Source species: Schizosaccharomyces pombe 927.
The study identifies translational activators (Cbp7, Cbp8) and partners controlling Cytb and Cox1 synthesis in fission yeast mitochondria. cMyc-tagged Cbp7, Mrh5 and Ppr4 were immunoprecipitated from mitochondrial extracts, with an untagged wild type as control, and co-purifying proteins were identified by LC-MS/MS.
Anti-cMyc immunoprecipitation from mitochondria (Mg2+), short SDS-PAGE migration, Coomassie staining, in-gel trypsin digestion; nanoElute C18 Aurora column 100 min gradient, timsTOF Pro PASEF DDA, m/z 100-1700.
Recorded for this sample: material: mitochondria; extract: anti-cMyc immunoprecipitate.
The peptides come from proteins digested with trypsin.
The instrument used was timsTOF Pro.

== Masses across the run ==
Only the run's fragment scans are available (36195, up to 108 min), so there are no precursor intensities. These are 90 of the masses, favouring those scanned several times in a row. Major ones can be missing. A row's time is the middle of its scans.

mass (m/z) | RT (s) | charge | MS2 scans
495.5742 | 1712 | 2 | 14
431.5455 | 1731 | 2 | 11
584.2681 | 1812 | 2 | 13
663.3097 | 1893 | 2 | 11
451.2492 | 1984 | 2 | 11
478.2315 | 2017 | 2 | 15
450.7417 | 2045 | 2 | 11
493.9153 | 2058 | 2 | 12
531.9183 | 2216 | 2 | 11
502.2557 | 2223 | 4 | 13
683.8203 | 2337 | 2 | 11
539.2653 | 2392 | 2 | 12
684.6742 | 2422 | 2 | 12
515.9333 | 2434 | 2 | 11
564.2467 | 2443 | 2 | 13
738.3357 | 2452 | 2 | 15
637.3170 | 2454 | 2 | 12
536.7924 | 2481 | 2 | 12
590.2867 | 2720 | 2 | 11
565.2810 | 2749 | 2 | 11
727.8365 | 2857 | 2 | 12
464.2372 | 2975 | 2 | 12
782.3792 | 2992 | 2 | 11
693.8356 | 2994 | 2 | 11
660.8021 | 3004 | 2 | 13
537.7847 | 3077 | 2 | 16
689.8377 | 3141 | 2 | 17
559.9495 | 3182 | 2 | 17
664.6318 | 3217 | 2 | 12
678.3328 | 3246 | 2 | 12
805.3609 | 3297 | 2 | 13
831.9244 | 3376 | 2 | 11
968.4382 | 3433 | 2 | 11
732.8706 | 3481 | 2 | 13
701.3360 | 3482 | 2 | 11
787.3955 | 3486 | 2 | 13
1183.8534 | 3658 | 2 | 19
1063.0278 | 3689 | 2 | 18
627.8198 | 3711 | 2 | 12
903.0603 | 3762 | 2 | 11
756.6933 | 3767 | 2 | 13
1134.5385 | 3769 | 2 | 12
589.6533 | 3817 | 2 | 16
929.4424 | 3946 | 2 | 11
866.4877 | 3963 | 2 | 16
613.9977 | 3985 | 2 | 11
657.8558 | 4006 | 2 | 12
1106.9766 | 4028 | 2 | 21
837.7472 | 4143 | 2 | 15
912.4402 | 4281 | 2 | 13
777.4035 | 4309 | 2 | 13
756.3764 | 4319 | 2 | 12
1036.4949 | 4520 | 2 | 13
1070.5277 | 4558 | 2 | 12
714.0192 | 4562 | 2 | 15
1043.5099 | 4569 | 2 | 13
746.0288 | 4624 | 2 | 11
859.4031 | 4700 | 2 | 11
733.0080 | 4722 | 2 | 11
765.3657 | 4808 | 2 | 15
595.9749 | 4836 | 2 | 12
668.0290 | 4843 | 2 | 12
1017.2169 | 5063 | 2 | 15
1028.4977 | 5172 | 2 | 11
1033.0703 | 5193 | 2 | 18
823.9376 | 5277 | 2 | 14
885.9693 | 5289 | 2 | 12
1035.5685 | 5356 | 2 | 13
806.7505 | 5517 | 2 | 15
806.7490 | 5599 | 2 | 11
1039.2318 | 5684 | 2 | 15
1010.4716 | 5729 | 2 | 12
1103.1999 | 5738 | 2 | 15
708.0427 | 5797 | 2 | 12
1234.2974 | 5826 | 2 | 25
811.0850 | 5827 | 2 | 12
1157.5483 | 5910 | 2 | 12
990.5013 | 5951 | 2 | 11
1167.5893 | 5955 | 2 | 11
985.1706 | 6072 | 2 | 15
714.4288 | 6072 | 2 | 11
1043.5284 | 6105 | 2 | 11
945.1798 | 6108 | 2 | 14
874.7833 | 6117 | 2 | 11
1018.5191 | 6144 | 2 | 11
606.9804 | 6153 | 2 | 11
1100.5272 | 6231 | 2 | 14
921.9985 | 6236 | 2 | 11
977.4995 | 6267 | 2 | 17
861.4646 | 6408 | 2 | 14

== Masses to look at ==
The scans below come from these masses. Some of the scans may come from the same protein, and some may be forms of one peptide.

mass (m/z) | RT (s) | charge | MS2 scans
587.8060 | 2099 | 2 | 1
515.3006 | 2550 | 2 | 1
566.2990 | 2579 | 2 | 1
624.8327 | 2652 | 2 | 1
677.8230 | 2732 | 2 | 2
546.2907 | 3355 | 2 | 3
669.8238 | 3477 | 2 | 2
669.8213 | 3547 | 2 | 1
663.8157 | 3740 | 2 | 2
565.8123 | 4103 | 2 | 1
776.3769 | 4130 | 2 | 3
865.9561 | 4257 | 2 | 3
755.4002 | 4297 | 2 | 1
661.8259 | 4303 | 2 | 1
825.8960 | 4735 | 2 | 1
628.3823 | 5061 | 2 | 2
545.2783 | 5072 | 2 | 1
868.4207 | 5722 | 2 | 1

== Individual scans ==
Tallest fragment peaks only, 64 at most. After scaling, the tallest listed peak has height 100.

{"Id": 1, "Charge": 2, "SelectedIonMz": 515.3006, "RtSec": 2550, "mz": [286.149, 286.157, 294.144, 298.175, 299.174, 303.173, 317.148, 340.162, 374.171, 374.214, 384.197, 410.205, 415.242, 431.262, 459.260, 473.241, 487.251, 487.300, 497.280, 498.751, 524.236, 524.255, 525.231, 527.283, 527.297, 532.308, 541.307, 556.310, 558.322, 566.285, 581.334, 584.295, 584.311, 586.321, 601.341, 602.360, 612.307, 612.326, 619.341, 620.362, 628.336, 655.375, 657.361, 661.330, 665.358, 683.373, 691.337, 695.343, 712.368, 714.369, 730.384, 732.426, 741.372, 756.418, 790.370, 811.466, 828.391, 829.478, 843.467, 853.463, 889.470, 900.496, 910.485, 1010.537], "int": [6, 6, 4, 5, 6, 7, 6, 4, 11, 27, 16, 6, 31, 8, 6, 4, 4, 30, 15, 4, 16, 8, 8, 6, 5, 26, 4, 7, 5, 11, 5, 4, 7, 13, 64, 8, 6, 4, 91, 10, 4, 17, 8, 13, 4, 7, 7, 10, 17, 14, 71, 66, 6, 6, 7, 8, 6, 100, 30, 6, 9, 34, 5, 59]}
Plausible peptides:
* TVPLSTQGVK: 99%
Fragment matches: {"431.262": "y4", "532.308": "y5", "619.341": "y6", "732.426": "y7", "829.478": "y8", "415.242": "y8^2", "298.175": "b3", "811.466": "y8-H2O", "581.334": "b6-H2O", "317.148": "int STQ", "527.283": "int PLSTQ"}
Probably mixed in: QGLENIAQR (2+, m/z 514.78): b3 299.174, y3 374.214, y4 487.300, y5 601.341, y6 730.384, y7 843.467

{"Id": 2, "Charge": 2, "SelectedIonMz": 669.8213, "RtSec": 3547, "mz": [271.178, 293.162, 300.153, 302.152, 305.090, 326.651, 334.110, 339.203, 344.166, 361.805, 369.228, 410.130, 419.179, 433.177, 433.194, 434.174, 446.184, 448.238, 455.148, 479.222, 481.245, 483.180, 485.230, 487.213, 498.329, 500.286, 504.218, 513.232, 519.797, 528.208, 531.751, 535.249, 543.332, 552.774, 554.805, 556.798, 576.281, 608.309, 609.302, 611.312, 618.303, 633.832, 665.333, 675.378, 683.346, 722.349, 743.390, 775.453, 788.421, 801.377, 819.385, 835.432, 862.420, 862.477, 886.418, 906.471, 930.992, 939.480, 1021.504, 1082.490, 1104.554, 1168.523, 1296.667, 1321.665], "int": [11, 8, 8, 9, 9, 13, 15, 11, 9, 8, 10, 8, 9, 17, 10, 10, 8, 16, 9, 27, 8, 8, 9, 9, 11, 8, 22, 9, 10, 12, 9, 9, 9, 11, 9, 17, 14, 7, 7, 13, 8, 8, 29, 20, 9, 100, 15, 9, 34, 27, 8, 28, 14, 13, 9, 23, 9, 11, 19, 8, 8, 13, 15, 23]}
Plausible peptides:
* AVM(+15.99)DALGSVMSNK: 99%
Fragment matches: {"479.222": "y4", "665.333": "y6", "722.349": "y7", "835.432": "y8", "906.471": "y9", "1021.504": "y10", "1168.523": "y11", "433.177": "b4", "504.218": "b5", "300.153": "int DAL"}

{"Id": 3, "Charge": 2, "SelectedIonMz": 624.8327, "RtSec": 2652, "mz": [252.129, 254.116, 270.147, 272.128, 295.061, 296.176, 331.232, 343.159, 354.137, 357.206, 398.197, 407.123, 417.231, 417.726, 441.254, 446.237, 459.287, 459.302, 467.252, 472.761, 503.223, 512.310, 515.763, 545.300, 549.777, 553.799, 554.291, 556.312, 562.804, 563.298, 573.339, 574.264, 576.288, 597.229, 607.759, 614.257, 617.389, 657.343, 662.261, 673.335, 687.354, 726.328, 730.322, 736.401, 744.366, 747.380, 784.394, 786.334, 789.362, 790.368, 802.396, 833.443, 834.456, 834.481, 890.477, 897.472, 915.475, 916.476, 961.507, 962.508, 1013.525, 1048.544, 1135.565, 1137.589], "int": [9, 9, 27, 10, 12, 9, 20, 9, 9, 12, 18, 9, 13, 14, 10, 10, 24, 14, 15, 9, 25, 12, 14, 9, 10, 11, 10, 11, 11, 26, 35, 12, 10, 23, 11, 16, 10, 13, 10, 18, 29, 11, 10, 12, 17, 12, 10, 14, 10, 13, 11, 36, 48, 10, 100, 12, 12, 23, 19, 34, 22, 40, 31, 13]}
Plausible peptides:
* LSSAGPYNQAIK: 99%
Fragment matches: {"331.232": "y3", "459.287": "y4", "573.339": "y5", "736.401": "y6", "833.443": "y7", "417.231": "y7^2", "890.477": "y8", "961.507": "y9", "1048.544": "y10", "1135.565": "y11", "790.368": "b8", "556.312": "y5-NH3", "515.763": "y10-H2O^2", "270.147": "b3-H2O", "398.197": "b5-H2O", "503.223": "int PYNQ", "574.264": "int PYNQA"}

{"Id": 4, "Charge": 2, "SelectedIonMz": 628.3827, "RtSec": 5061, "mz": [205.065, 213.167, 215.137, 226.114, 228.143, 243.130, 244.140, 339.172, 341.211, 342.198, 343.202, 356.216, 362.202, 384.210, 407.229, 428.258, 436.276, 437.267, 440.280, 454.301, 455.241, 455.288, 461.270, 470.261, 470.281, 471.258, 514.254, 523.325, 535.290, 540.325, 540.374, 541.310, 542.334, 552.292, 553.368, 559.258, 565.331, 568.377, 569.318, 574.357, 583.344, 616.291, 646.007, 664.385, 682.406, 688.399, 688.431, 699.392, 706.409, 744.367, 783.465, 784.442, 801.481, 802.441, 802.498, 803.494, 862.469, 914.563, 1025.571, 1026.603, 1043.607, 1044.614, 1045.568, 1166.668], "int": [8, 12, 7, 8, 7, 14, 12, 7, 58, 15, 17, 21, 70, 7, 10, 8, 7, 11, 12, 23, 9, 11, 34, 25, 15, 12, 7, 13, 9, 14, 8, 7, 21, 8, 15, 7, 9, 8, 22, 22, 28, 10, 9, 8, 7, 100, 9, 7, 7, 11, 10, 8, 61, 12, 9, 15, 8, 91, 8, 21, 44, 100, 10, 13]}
Plausible peptides:
* VLELINIVTNK: 99%
Fragment matches: {"362.202": "y3", "461.270": "y4", "574.357": "y5", "688.399": "y6", "801.481": "y7", "914.563": "y8", "1043.607": "y9", "342.198": "b3", "455.288": "b4", "568.377": "b5", "682.406": "b6", "783.465": "y7-H2O", "784.442": "y7-NH3", "540.374": "a5", "356.216": "int LEL", "454.301": "int LINI", "470.261": "int ELIN"}

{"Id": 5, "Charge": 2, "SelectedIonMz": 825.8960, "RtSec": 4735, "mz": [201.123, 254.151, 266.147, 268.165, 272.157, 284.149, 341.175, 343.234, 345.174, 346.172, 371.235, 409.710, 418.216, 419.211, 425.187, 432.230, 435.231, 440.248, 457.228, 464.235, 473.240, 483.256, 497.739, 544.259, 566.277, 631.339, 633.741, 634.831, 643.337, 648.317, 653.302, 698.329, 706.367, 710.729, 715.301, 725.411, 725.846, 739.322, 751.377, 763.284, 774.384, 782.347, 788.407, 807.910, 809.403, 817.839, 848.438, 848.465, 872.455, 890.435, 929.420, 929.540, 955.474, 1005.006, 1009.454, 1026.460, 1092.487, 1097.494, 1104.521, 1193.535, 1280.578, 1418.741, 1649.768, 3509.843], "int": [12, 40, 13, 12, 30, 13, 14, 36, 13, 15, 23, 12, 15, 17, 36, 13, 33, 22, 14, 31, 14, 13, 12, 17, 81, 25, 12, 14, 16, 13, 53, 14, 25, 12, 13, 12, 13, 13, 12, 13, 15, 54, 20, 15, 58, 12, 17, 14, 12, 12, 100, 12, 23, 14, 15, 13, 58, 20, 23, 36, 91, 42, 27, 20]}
Plausible peptides:
* ISAVSTYFESMPYR: 99%
Fragment matches: {"435.231": "y3", "566.277": "y4", "653.302": "y5", "782.347": "y6", "929.420": "y7", "1092.487": "y8", "1193.535": "y9", "1280.578": "y10", "725.846": "y12^2", "201.123": "b2", "272.157": "b3", "371.235": "b4", "418.216": "y3-NH3", "254.151": "b3-H2O", "440.248": "b5-H2O", "343.234": "a4"}

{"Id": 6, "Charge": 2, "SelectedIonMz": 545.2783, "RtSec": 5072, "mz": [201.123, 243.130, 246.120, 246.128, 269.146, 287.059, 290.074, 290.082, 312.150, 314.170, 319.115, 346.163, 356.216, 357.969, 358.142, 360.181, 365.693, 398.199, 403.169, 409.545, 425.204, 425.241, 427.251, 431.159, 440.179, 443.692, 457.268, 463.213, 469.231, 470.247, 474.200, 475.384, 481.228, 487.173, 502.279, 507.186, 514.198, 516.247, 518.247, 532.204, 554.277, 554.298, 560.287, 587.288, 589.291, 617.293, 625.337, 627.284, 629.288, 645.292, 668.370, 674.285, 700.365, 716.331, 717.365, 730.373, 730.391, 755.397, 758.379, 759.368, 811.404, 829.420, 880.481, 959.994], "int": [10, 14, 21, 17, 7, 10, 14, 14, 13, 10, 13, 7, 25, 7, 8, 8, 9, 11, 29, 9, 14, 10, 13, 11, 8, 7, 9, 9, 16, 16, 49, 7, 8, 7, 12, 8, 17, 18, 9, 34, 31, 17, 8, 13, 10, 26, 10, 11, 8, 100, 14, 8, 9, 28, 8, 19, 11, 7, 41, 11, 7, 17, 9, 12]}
Plausible peptides:
* IEIEC(+57.02)IALE: 98%
Fragment matches: {"243.130": "b2", "356.216": "b3", "645.292": "b5", "758.379": "b6", "829.420": "b7", "314.170": "y3-H2O", "427.251": "y4-H2O", "587.288": "y5-H2O", "716.331": "y6-H2O", "627.284": "b5-H2O", "811.404": "b7-H2O", "617.293": "a5", "474.200": "int EC(+57.02)IA", "516.247": "int IEC(+57.02)I", "532.204": "int EIEC(+57.02)"}

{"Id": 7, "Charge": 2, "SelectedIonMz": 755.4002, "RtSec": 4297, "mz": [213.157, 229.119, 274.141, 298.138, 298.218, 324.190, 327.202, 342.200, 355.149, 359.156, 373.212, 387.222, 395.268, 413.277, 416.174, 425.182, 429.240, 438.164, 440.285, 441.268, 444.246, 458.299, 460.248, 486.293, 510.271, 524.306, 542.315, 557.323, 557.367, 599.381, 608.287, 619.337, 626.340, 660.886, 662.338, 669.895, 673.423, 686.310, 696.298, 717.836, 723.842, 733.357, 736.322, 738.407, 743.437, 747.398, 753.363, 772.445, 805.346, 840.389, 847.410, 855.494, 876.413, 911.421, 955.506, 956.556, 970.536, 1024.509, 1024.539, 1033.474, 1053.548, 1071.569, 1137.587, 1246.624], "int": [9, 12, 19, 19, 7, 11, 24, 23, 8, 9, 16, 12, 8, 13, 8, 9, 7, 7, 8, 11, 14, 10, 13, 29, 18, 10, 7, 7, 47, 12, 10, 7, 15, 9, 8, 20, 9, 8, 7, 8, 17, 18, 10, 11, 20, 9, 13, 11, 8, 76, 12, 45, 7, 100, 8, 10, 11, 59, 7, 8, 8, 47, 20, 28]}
Plausible peptides:
* SSVVLIASENFTSR: 99%
Fragment matches: {"510.271": "y4", "753.363": "y6", "840.389": "y7", "911.421": "y8", "1024.509": "y9", "1137.587": "y10", "274.141": "b3", "373.212": "b4", "486.293": "b5", "599.381": "b6", "736.322": "y6-NH3", "458.299": "a5"}

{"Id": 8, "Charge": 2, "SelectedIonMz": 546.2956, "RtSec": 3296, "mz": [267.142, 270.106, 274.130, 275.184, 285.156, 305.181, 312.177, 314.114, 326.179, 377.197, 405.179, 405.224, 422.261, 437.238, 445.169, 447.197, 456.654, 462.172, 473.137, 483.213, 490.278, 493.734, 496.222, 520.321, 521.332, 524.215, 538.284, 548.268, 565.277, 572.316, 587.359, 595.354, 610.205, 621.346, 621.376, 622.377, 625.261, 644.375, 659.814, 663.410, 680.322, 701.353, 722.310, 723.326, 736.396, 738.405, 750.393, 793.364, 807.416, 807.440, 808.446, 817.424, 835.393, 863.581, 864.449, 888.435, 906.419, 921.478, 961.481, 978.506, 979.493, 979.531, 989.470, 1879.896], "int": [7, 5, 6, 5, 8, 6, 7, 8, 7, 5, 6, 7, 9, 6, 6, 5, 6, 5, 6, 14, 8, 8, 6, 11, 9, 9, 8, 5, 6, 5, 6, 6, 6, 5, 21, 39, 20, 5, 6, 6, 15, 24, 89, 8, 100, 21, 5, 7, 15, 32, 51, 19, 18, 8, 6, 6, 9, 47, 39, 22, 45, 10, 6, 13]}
Plausible peptides:
* IGNADTVFVR: 99%
Fragment matches: {"520.321": "y4", "621.376": "y5", "736.396": "y6", "807.440": "y7", "921.478": "y8", "978.506": "y9", "285.156": "b3", "961.481": "y9-NH3", "267.142": "b3-H2O"}

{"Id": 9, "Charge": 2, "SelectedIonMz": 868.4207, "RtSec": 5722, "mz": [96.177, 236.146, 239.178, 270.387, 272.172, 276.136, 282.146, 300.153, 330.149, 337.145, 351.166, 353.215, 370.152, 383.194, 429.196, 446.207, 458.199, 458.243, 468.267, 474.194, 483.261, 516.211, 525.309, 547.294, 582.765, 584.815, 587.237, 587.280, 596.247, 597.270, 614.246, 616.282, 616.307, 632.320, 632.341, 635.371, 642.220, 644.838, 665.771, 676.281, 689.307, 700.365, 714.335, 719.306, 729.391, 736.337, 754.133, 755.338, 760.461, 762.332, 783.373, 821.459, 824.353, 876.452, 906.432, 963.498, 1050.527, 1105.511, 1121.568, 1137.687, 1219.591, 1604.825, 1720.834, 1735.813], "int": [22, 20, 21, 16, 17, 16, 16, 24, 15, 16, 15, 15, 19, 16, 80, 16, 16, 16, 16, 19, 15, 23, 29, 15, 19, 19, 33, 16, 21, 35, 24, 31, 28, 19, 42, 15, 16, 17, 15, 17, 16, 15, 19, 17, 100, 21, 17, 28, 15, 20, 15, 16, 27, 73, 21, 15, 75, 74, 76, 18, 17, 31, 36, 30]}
Plausible peptides:
* EVAEWASSFPLADKW: 99%
Fragment matches: {"632.341": "y5", "729.391": "y6", "876.452": "y7", "963.498": "y8", "1050.527": "y9", "1121.568": "y10", "300.153": "b3", "429.196": "b4", "282.146": "b3-H2O", "597.270": "b5-H2O", "755.338": "b7-H2O"}

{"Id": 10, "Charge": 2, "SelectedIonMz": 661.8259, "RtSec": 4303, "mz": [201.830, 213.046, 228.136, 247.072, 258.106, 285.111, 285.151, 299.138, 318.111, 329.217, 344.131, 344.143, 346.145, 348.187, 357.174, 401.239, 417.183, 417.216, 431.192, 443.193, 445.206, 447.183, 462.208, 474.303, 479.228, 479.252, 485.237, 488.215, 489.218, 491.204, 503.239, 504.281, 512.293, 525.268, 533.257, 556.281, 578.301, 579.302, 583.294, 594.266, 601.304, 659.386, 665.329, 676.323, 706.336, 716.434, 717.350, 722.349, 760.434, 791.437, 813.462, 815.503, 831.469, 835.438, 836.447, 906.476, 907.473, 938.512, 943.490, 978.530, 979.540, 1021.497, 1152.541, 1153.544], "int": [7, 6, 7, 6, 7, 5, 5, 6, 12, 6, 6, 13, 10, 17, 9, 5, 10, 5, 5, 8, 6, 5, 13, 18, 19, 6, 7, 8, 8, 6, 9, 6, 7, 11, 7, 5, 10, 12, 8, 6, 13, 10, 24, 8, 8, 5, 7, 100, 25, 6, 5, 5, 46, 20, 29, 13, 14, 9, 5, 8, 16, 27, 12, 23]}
Against scan 2, the neutral mass is about 15.99 Da lighter. The peaks in common include that scan's y4, y6, y7, y8, y9 and y10. Shifted by that mass: that scan's b4 to 417.183, b5 to 488.215, y11 to 1152.541.
Plausible peptides:
* AVMDALGSVMSNK: 99%
Fragment matches: {"348.187": "y3", "479.228": "y4", "578.301": "y5", "665.329": "y6", "722.349": "y7", "835.438": "y8", "906.476": "y9", "1021.497": "y10", "1152.541": "y11", "417.183": "b4", "488.215": "b5", "601.304": "b6", "462.208": "y4-NH3", "583.294": "b6-H2O", "318.111": "int MDA", "346.145": "int VMD", "907.473": "y9 isotope"}
Probably mixed in: DDLFATNASIVR (2+, m/z 661.34): b3 344.143, y4 474.303, y6 659.386, y7 760.434, y8 831.469

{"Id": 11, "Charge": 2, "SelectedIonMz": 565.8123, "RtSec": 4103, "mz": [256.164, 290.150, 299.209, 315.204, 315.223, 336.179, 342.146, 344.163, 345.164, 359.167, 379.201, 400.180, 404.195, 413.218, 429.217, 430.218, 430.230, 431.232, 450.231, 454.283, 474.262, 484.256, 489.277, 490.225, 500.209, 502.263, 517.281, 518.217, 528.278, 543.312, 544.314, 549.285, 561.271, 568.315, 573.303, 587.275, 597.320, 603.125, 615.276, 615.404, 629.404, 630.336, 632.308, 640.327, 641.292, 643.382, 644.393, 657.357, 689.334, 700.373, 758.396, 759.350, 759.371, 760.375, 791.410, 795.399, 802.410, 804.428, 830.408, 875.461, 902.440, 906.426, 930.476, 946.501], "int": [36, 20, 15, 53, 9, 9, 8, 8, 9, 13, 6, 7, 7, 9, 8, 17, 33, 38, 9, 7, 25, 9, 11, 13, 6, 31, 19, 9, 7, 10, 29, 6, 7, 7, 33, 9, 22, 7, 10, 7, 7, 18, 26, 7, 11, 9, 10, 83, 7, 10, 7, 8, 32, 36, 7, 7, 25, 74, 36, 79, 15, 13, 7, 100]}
Plausible peptides:
* ALAAFNLDPAK: 99%
Fragment matches: {"315.204": "y3", "430.230": "y4", "543.312": "y5", "657.357": "y6", "804.428": "y7", "875.461": "y8", "946.501": "y9", "256.164": "b3", "474.262": "b5", "640.327": "y6-NH3", "290.150": "int AAF", "404.195": "int AAFN"}

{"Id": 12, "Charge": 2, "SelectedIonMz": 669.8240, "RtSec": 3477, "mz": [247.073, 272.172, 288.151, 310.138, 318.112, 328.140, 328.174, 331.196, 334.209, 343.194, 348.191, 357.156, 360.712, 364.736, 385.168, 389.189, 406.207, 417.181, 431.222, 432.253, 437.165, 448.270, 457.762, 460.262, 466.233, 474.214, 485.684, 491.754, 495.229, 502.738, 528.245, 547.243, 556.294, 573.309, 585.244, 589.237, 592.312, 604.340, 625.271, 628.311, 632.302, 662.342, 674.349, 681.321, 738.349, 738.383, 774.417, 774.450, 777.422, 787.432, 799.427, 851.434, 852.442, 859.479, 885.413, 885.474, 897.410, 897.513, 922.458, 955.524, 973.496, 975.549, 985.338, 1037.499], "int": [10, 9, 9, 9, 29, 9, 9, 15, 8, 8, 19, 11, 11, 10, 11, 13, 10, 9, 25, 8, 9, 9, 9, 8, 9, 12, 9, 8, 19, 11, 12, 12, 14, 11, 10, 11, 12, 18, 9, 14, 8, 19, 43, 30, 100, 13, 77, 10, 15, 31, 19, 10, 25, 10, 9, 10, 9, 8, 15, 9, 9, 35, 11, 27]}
Relative to scan 10, this peptide measures about 16.00 Da heavier. The peaks in common include that scan's b4 and y3. Moved by the same mass: that scan's y4 to 495.229, y6 to 681.321, y7 to 738.349, y8 to 851.434, y9 to 922.458.
Plausible peptides:
* AVMDALGSVM(+15.99)SNK: 99%
Fragment matches: {"348.191": "y3", "495.229": "y4", "681.321": "y6", "738.349": "y7", "851.434": "y8", "922.458": "y9", "1037.499": "y10", "417.181": "b4", "674.349": "y7-CH4SO", "787.432": "y8-CH4SO", "973.496": "y10-CH4SO", "389.189": "a4", "318.112": "int MDA"}

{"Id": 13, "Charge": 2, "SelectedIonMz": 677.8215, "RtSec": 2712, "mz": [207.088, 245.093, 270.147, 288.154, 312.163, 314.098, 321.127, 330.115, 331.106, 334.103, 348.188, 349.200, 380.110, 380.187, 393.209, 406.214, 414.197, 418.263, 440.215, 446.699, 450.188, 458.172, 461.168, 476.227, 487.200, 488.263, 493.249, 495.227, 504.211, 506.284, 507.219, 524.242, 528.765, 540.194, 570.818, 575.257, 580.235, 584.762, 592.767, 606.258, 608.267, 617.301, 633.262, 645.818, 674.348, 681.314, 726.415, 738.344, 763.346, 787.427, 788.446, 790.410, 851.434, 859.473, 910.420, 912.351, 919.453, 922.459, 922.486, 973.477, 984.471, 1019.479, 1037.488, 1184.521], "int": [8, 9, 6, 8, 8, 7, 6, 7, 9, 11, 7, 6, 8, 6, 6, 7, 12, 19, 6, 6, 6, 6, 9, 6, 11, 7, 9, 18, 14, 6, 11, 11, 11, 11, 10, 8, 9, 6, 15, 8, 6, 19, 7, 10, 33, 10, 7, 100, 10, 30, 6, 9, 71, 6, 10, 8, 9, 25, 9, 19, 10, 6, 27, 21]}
Compared with scan 12, this peptide measures about 16.00 Da heavier. Recurring here: that scan's y3, y4, y6, y7, y8, y9 and y10.
Plausible peptides:
* AVM(+15.99)DALGSVM(+15.99)SNK: 99%
Fragment matches: {"348.188": "y3", "495.227": "y4", "681.314": "y6", "738.344": "y7", "851.434": "y8", "922.459": "y9", "1037.488": "y10", "1184.521": "y11", "592.767": "y11^2", "504.211": "b5", "617.301": "b6", "674.348": "y7-CH4SO", "787.427": "y8-CH4SO", "1019.479": "y10-H2O", "440.215": "b5-CH4SO", "645.818": "precursor-CH4SO^2"}

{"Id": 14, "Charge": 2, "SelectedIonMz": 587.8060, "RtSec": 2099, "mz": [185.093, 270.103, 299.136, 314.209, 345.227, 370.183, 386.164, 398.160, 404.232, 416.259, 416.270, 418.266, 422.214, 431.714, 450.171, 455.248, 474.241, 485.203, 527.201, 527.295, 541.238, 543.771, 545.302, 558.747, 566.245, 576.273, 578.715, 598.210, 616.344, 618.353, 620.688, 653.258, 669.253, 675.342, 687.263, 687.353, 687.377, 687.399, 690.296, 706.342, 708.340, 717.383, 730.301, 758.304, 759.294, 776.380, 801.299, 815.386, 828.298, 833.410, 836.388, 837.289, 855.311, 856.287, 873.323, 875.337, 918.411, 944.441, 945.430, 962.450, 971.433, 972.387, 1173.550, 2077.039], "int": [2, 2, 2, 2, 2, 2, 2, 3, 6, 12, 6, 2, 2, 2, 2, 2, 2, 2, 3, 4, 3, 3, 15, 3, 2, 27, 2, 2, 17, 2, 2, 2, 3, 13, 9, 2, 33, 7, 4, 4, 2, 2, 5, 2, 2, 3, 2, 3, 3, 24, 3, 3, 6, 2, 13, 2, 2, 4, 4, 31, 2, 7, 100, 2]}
Plausible peptides:
* VIEGTVGDQTR: 99%
Fragment matches: {"576.273": "y5", "675.342": "y6", "776.380": "y7", "833.410": "y8", "962.450": "y9", "944.441": "y9-H2O", "945.430": "y9-NH3", "314.209": "a3"}

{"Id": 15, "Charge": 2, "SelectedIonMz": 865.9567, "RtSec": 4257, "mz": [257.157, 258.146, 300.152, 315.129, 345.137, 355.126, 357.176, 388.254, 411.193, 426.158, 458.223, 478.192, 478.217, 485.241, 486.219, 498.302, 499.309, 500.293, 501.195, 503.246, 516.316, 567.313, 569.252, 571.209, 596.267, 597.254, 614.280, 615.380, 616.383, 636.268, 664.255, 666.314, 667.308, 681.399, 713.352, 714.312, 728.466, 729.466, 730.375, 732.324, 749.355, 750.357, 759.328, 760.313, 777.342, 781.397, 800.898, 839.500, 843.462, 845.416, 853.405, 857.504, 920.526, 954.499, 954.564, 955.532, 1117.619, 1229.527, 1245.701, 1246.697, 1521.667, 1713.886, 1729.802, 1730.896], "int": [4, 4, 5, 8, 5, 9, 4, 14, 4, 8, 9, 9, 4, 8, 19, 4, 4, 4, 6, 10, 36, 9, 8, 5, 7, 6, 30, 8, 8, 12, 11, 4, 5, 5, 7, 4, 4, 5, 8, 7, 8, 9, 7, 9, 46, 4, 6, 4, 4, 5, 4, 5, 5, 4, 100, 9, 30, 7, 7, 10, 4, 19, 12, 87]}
Plausible peptides:
* LGEGEQYPELVQLQK: 99%
Fragment matches: {"388.254": "y3", "516.316": "y4", "615.380": "y5", "728.466": "y6", "857.504": "y7", "954.564": "y8", "1117.619": "y9", "1245.701": "y10", "300.152": "b3", "357.176": "b4", "486.219": "b5", "614.280": "b6", "777.342": "b7", "258.146": "y2-NH3", "498.302": "y4-H2O", "839.500": "y7-H2O", "800.898": "y14-NH3^2", "596.267": "b6-H2O", "597.254": "b6-NH3", "759.328": "b7-H2O", "760.313": "b7-NH3", "458.223": "a5", "1730.896": "precursor", "315.129": "int GEQ", "478.192": "int GEQY", "503.246": "int YPEL", "567.313": "int PELVQ", "1246.697": "y10 isotope"}

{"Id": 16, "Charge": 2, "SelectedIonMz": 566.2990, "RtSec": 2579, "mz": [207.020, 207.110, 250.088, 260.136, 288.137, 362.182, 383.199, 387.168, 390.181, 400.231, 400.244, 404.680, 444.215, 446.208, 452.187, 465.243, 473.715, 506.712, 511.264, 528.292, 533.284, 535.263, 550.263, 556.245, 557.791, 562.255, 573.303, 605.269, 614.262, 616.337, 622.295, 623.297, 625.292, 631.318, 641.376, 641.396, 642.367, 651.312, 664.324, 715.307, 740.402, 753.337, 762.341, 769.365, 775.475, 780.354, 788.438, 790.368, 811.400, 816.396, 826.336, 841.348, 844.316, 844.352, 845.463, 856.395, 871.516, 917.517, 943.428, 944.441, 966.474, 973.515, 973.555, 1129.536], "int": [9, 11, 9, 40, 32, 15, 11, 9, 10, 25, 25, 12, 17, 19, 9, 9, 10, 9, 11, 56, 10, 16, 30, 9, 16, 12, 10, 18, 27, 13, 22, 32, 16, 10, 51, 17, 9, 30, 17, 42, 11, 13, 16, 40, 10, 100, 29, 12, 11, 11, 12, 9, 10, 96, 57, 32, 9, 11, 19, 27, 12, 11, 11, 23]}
Plausible peptides:
* TGGAGFIQPQR: 99%
Fragment matches: {"400.231": "y3", "528.292": "y4", "641.376": "y5", "788.438": "y6", "845.463": "y7", "973.515": "y9", "383.199": "y3-NH3", "511.264": "y4-NH3", "811.400": "b9-H2O", "557.791": "precursor-NH3^2"}

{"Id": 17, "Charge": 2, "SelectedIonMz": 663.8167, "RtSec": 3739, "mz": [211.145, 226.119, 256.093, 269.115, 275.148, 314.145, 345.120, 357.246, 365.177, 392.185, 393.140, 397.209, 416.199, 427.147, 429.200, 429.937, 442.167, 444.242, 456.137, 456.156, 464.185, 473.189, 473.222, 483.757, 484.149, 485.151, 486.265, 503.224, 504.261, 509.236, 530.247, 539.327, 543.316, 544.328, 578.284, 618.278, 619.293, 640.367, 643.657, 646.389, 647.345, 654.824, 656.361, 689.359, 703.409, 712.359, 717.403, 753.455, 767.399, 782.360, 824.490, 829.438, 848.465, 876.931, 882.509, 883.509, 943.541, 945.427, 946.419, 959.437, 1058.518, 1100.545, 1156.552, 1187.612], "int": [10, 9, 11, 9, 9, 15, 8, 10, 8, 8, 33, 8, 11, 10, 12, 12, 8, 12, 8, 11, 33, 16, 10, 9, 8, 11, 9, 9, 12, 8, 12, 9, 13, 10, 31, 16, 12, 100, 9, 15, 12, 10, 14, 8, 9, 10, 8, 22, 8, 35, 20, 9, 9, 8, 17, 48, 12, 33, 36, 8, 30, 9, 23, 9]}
Plausible peptides:
* GNPIYYDLEDK: 99%
Fragment matches: {"504.261": "y4", "619.293": "y5", "782.360": "y6", "945.427": "y7", "473.222": "y7^2", "1058.518": "y8", "578.284": "y9^2", "486.265": "y4-H2O", "365.177": "b4-NH3"}

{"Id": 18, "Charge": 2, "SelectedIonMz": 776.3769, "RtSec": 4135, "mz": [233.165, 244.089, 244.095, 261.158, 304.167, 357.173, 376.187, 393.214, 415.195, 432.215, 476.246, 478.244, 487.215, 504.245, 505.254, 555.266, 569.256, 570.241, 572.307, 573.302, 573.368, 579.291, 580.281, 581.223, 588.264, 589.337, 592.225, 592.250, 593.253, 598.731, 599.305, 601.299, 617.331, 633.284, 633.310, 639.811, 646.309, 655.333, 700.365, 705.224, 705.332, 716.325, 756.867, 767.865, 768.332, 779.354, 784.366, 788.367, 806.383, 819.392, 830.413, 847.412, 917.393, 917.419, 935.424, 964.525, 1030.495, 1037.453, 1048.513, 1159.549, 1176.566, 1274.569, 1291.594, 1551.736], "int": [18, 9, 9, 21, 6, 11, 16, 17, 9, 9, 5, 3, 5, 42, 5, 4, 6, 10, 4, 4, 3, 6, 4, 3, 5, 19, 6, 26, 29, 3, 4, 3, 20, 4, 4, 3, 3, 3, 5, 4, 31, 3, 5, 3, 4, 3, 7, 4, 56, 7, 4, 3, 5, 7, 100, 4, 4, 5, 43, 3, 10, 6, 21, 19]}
Plausible peptides:
* FIDQIETLC(+57.02)QER: 99%
Fragment matches: {"304.167": "y2", "432.215": "y3", "592.250": "y4", "705.332": "y5", "806.383": "y6", "935.424": "y7", "1048.513": "y8", "1176.566": "y9", "1291.594": "y10", "646.309": "y10^2", "261.158": "b2", "376.187": "b3", "504.245": "b4", "617.331": "b5", "847.412": "b7", "415.195": "y3-NH3", "788.367": "y6-H2O", "917.419": "y7-H2O", "1030.495": "y8-H2O", "1159.549": "y9-NH3", "580.281": "y9-NH3^2", "1274.569": "y10-NH3", "487.215": "b4-NH3", "233.165": "a2", "589.337": "a5", "767.865": "precursor-NH3^2", "1551.736": "precursor"}

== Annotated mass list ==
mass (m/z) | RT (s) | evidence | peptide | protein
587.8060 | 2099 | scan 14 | VIEGTVGDQTR | mmf1
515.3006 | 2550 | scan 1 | TVPLSTQGVK | mmf1
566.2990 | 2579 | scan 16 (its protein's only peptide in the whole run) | TGGAGFIQPQR | pan1 (rests on one peptide)
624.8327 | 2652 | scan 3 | LSSAGPYNQAIK | mmf1
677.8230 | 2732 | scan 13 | AVM(+15.99)DALGSVM(+15.99)SNK | SPAC24C9.12c
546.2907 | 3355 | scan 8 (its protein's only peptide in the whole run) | IGNADTVFVR | isa2 (rests on one peptide)
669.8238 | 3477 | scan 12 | AVMDALGSVM(+15.99)SNK | SPAC24C9.12c
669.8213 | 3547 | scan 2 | AVM(+15.99)DALGSVMSNK | SPAC24C9.12c
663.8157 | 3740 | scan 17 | GNPIYYDLEDK | SPAC24C9.12c
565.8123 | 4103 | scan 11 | ALAAFNLDPAK | SPAC24C9.12c
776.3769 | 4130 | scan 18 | FIDQIETLC(+57.02)QER | SPAC24C9.12c
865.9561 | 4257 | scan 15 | LGEGEQYPELVQLQK | SPAC24C9.12c
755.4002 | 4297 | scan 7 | SSVVLIASENFTSR | SPAC24C9.12c
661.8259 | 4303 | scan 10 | AVMDALGSVMSNK | SPAC24C9.12c
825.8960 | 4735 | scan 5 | ISAVSTYFESMPYR | SPAC24C9.12c
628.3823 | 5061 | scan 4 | VLELINIVTNK | SPAC24C9.12c
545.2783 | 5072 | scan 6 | IEIEC(+57.02)IALE | mmf1
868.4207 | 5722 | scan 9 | EVAEWASSFPLADKW | SPAC24C9.12c

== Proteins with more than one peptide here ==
- Scans 1, 3, 6 and 14: 4 peptides of Protein mmf1, mitochondrial (mmf1, O43003). These scans cover residues 47-58, 76-86 and 144-162 of its 162 residues.
- Scans 2, 4, 5, 7, 9, 10, 11, 12, 13, 15, 17 and 18: 9 peptides of Probable serine hydroxymethyltransferase, cytosolic (SPAC24C9.12c, O13972). These scans cover residues 32-58, 74-96, 146-159, 266-276, 361-371 and 438-467 of its 467 residues.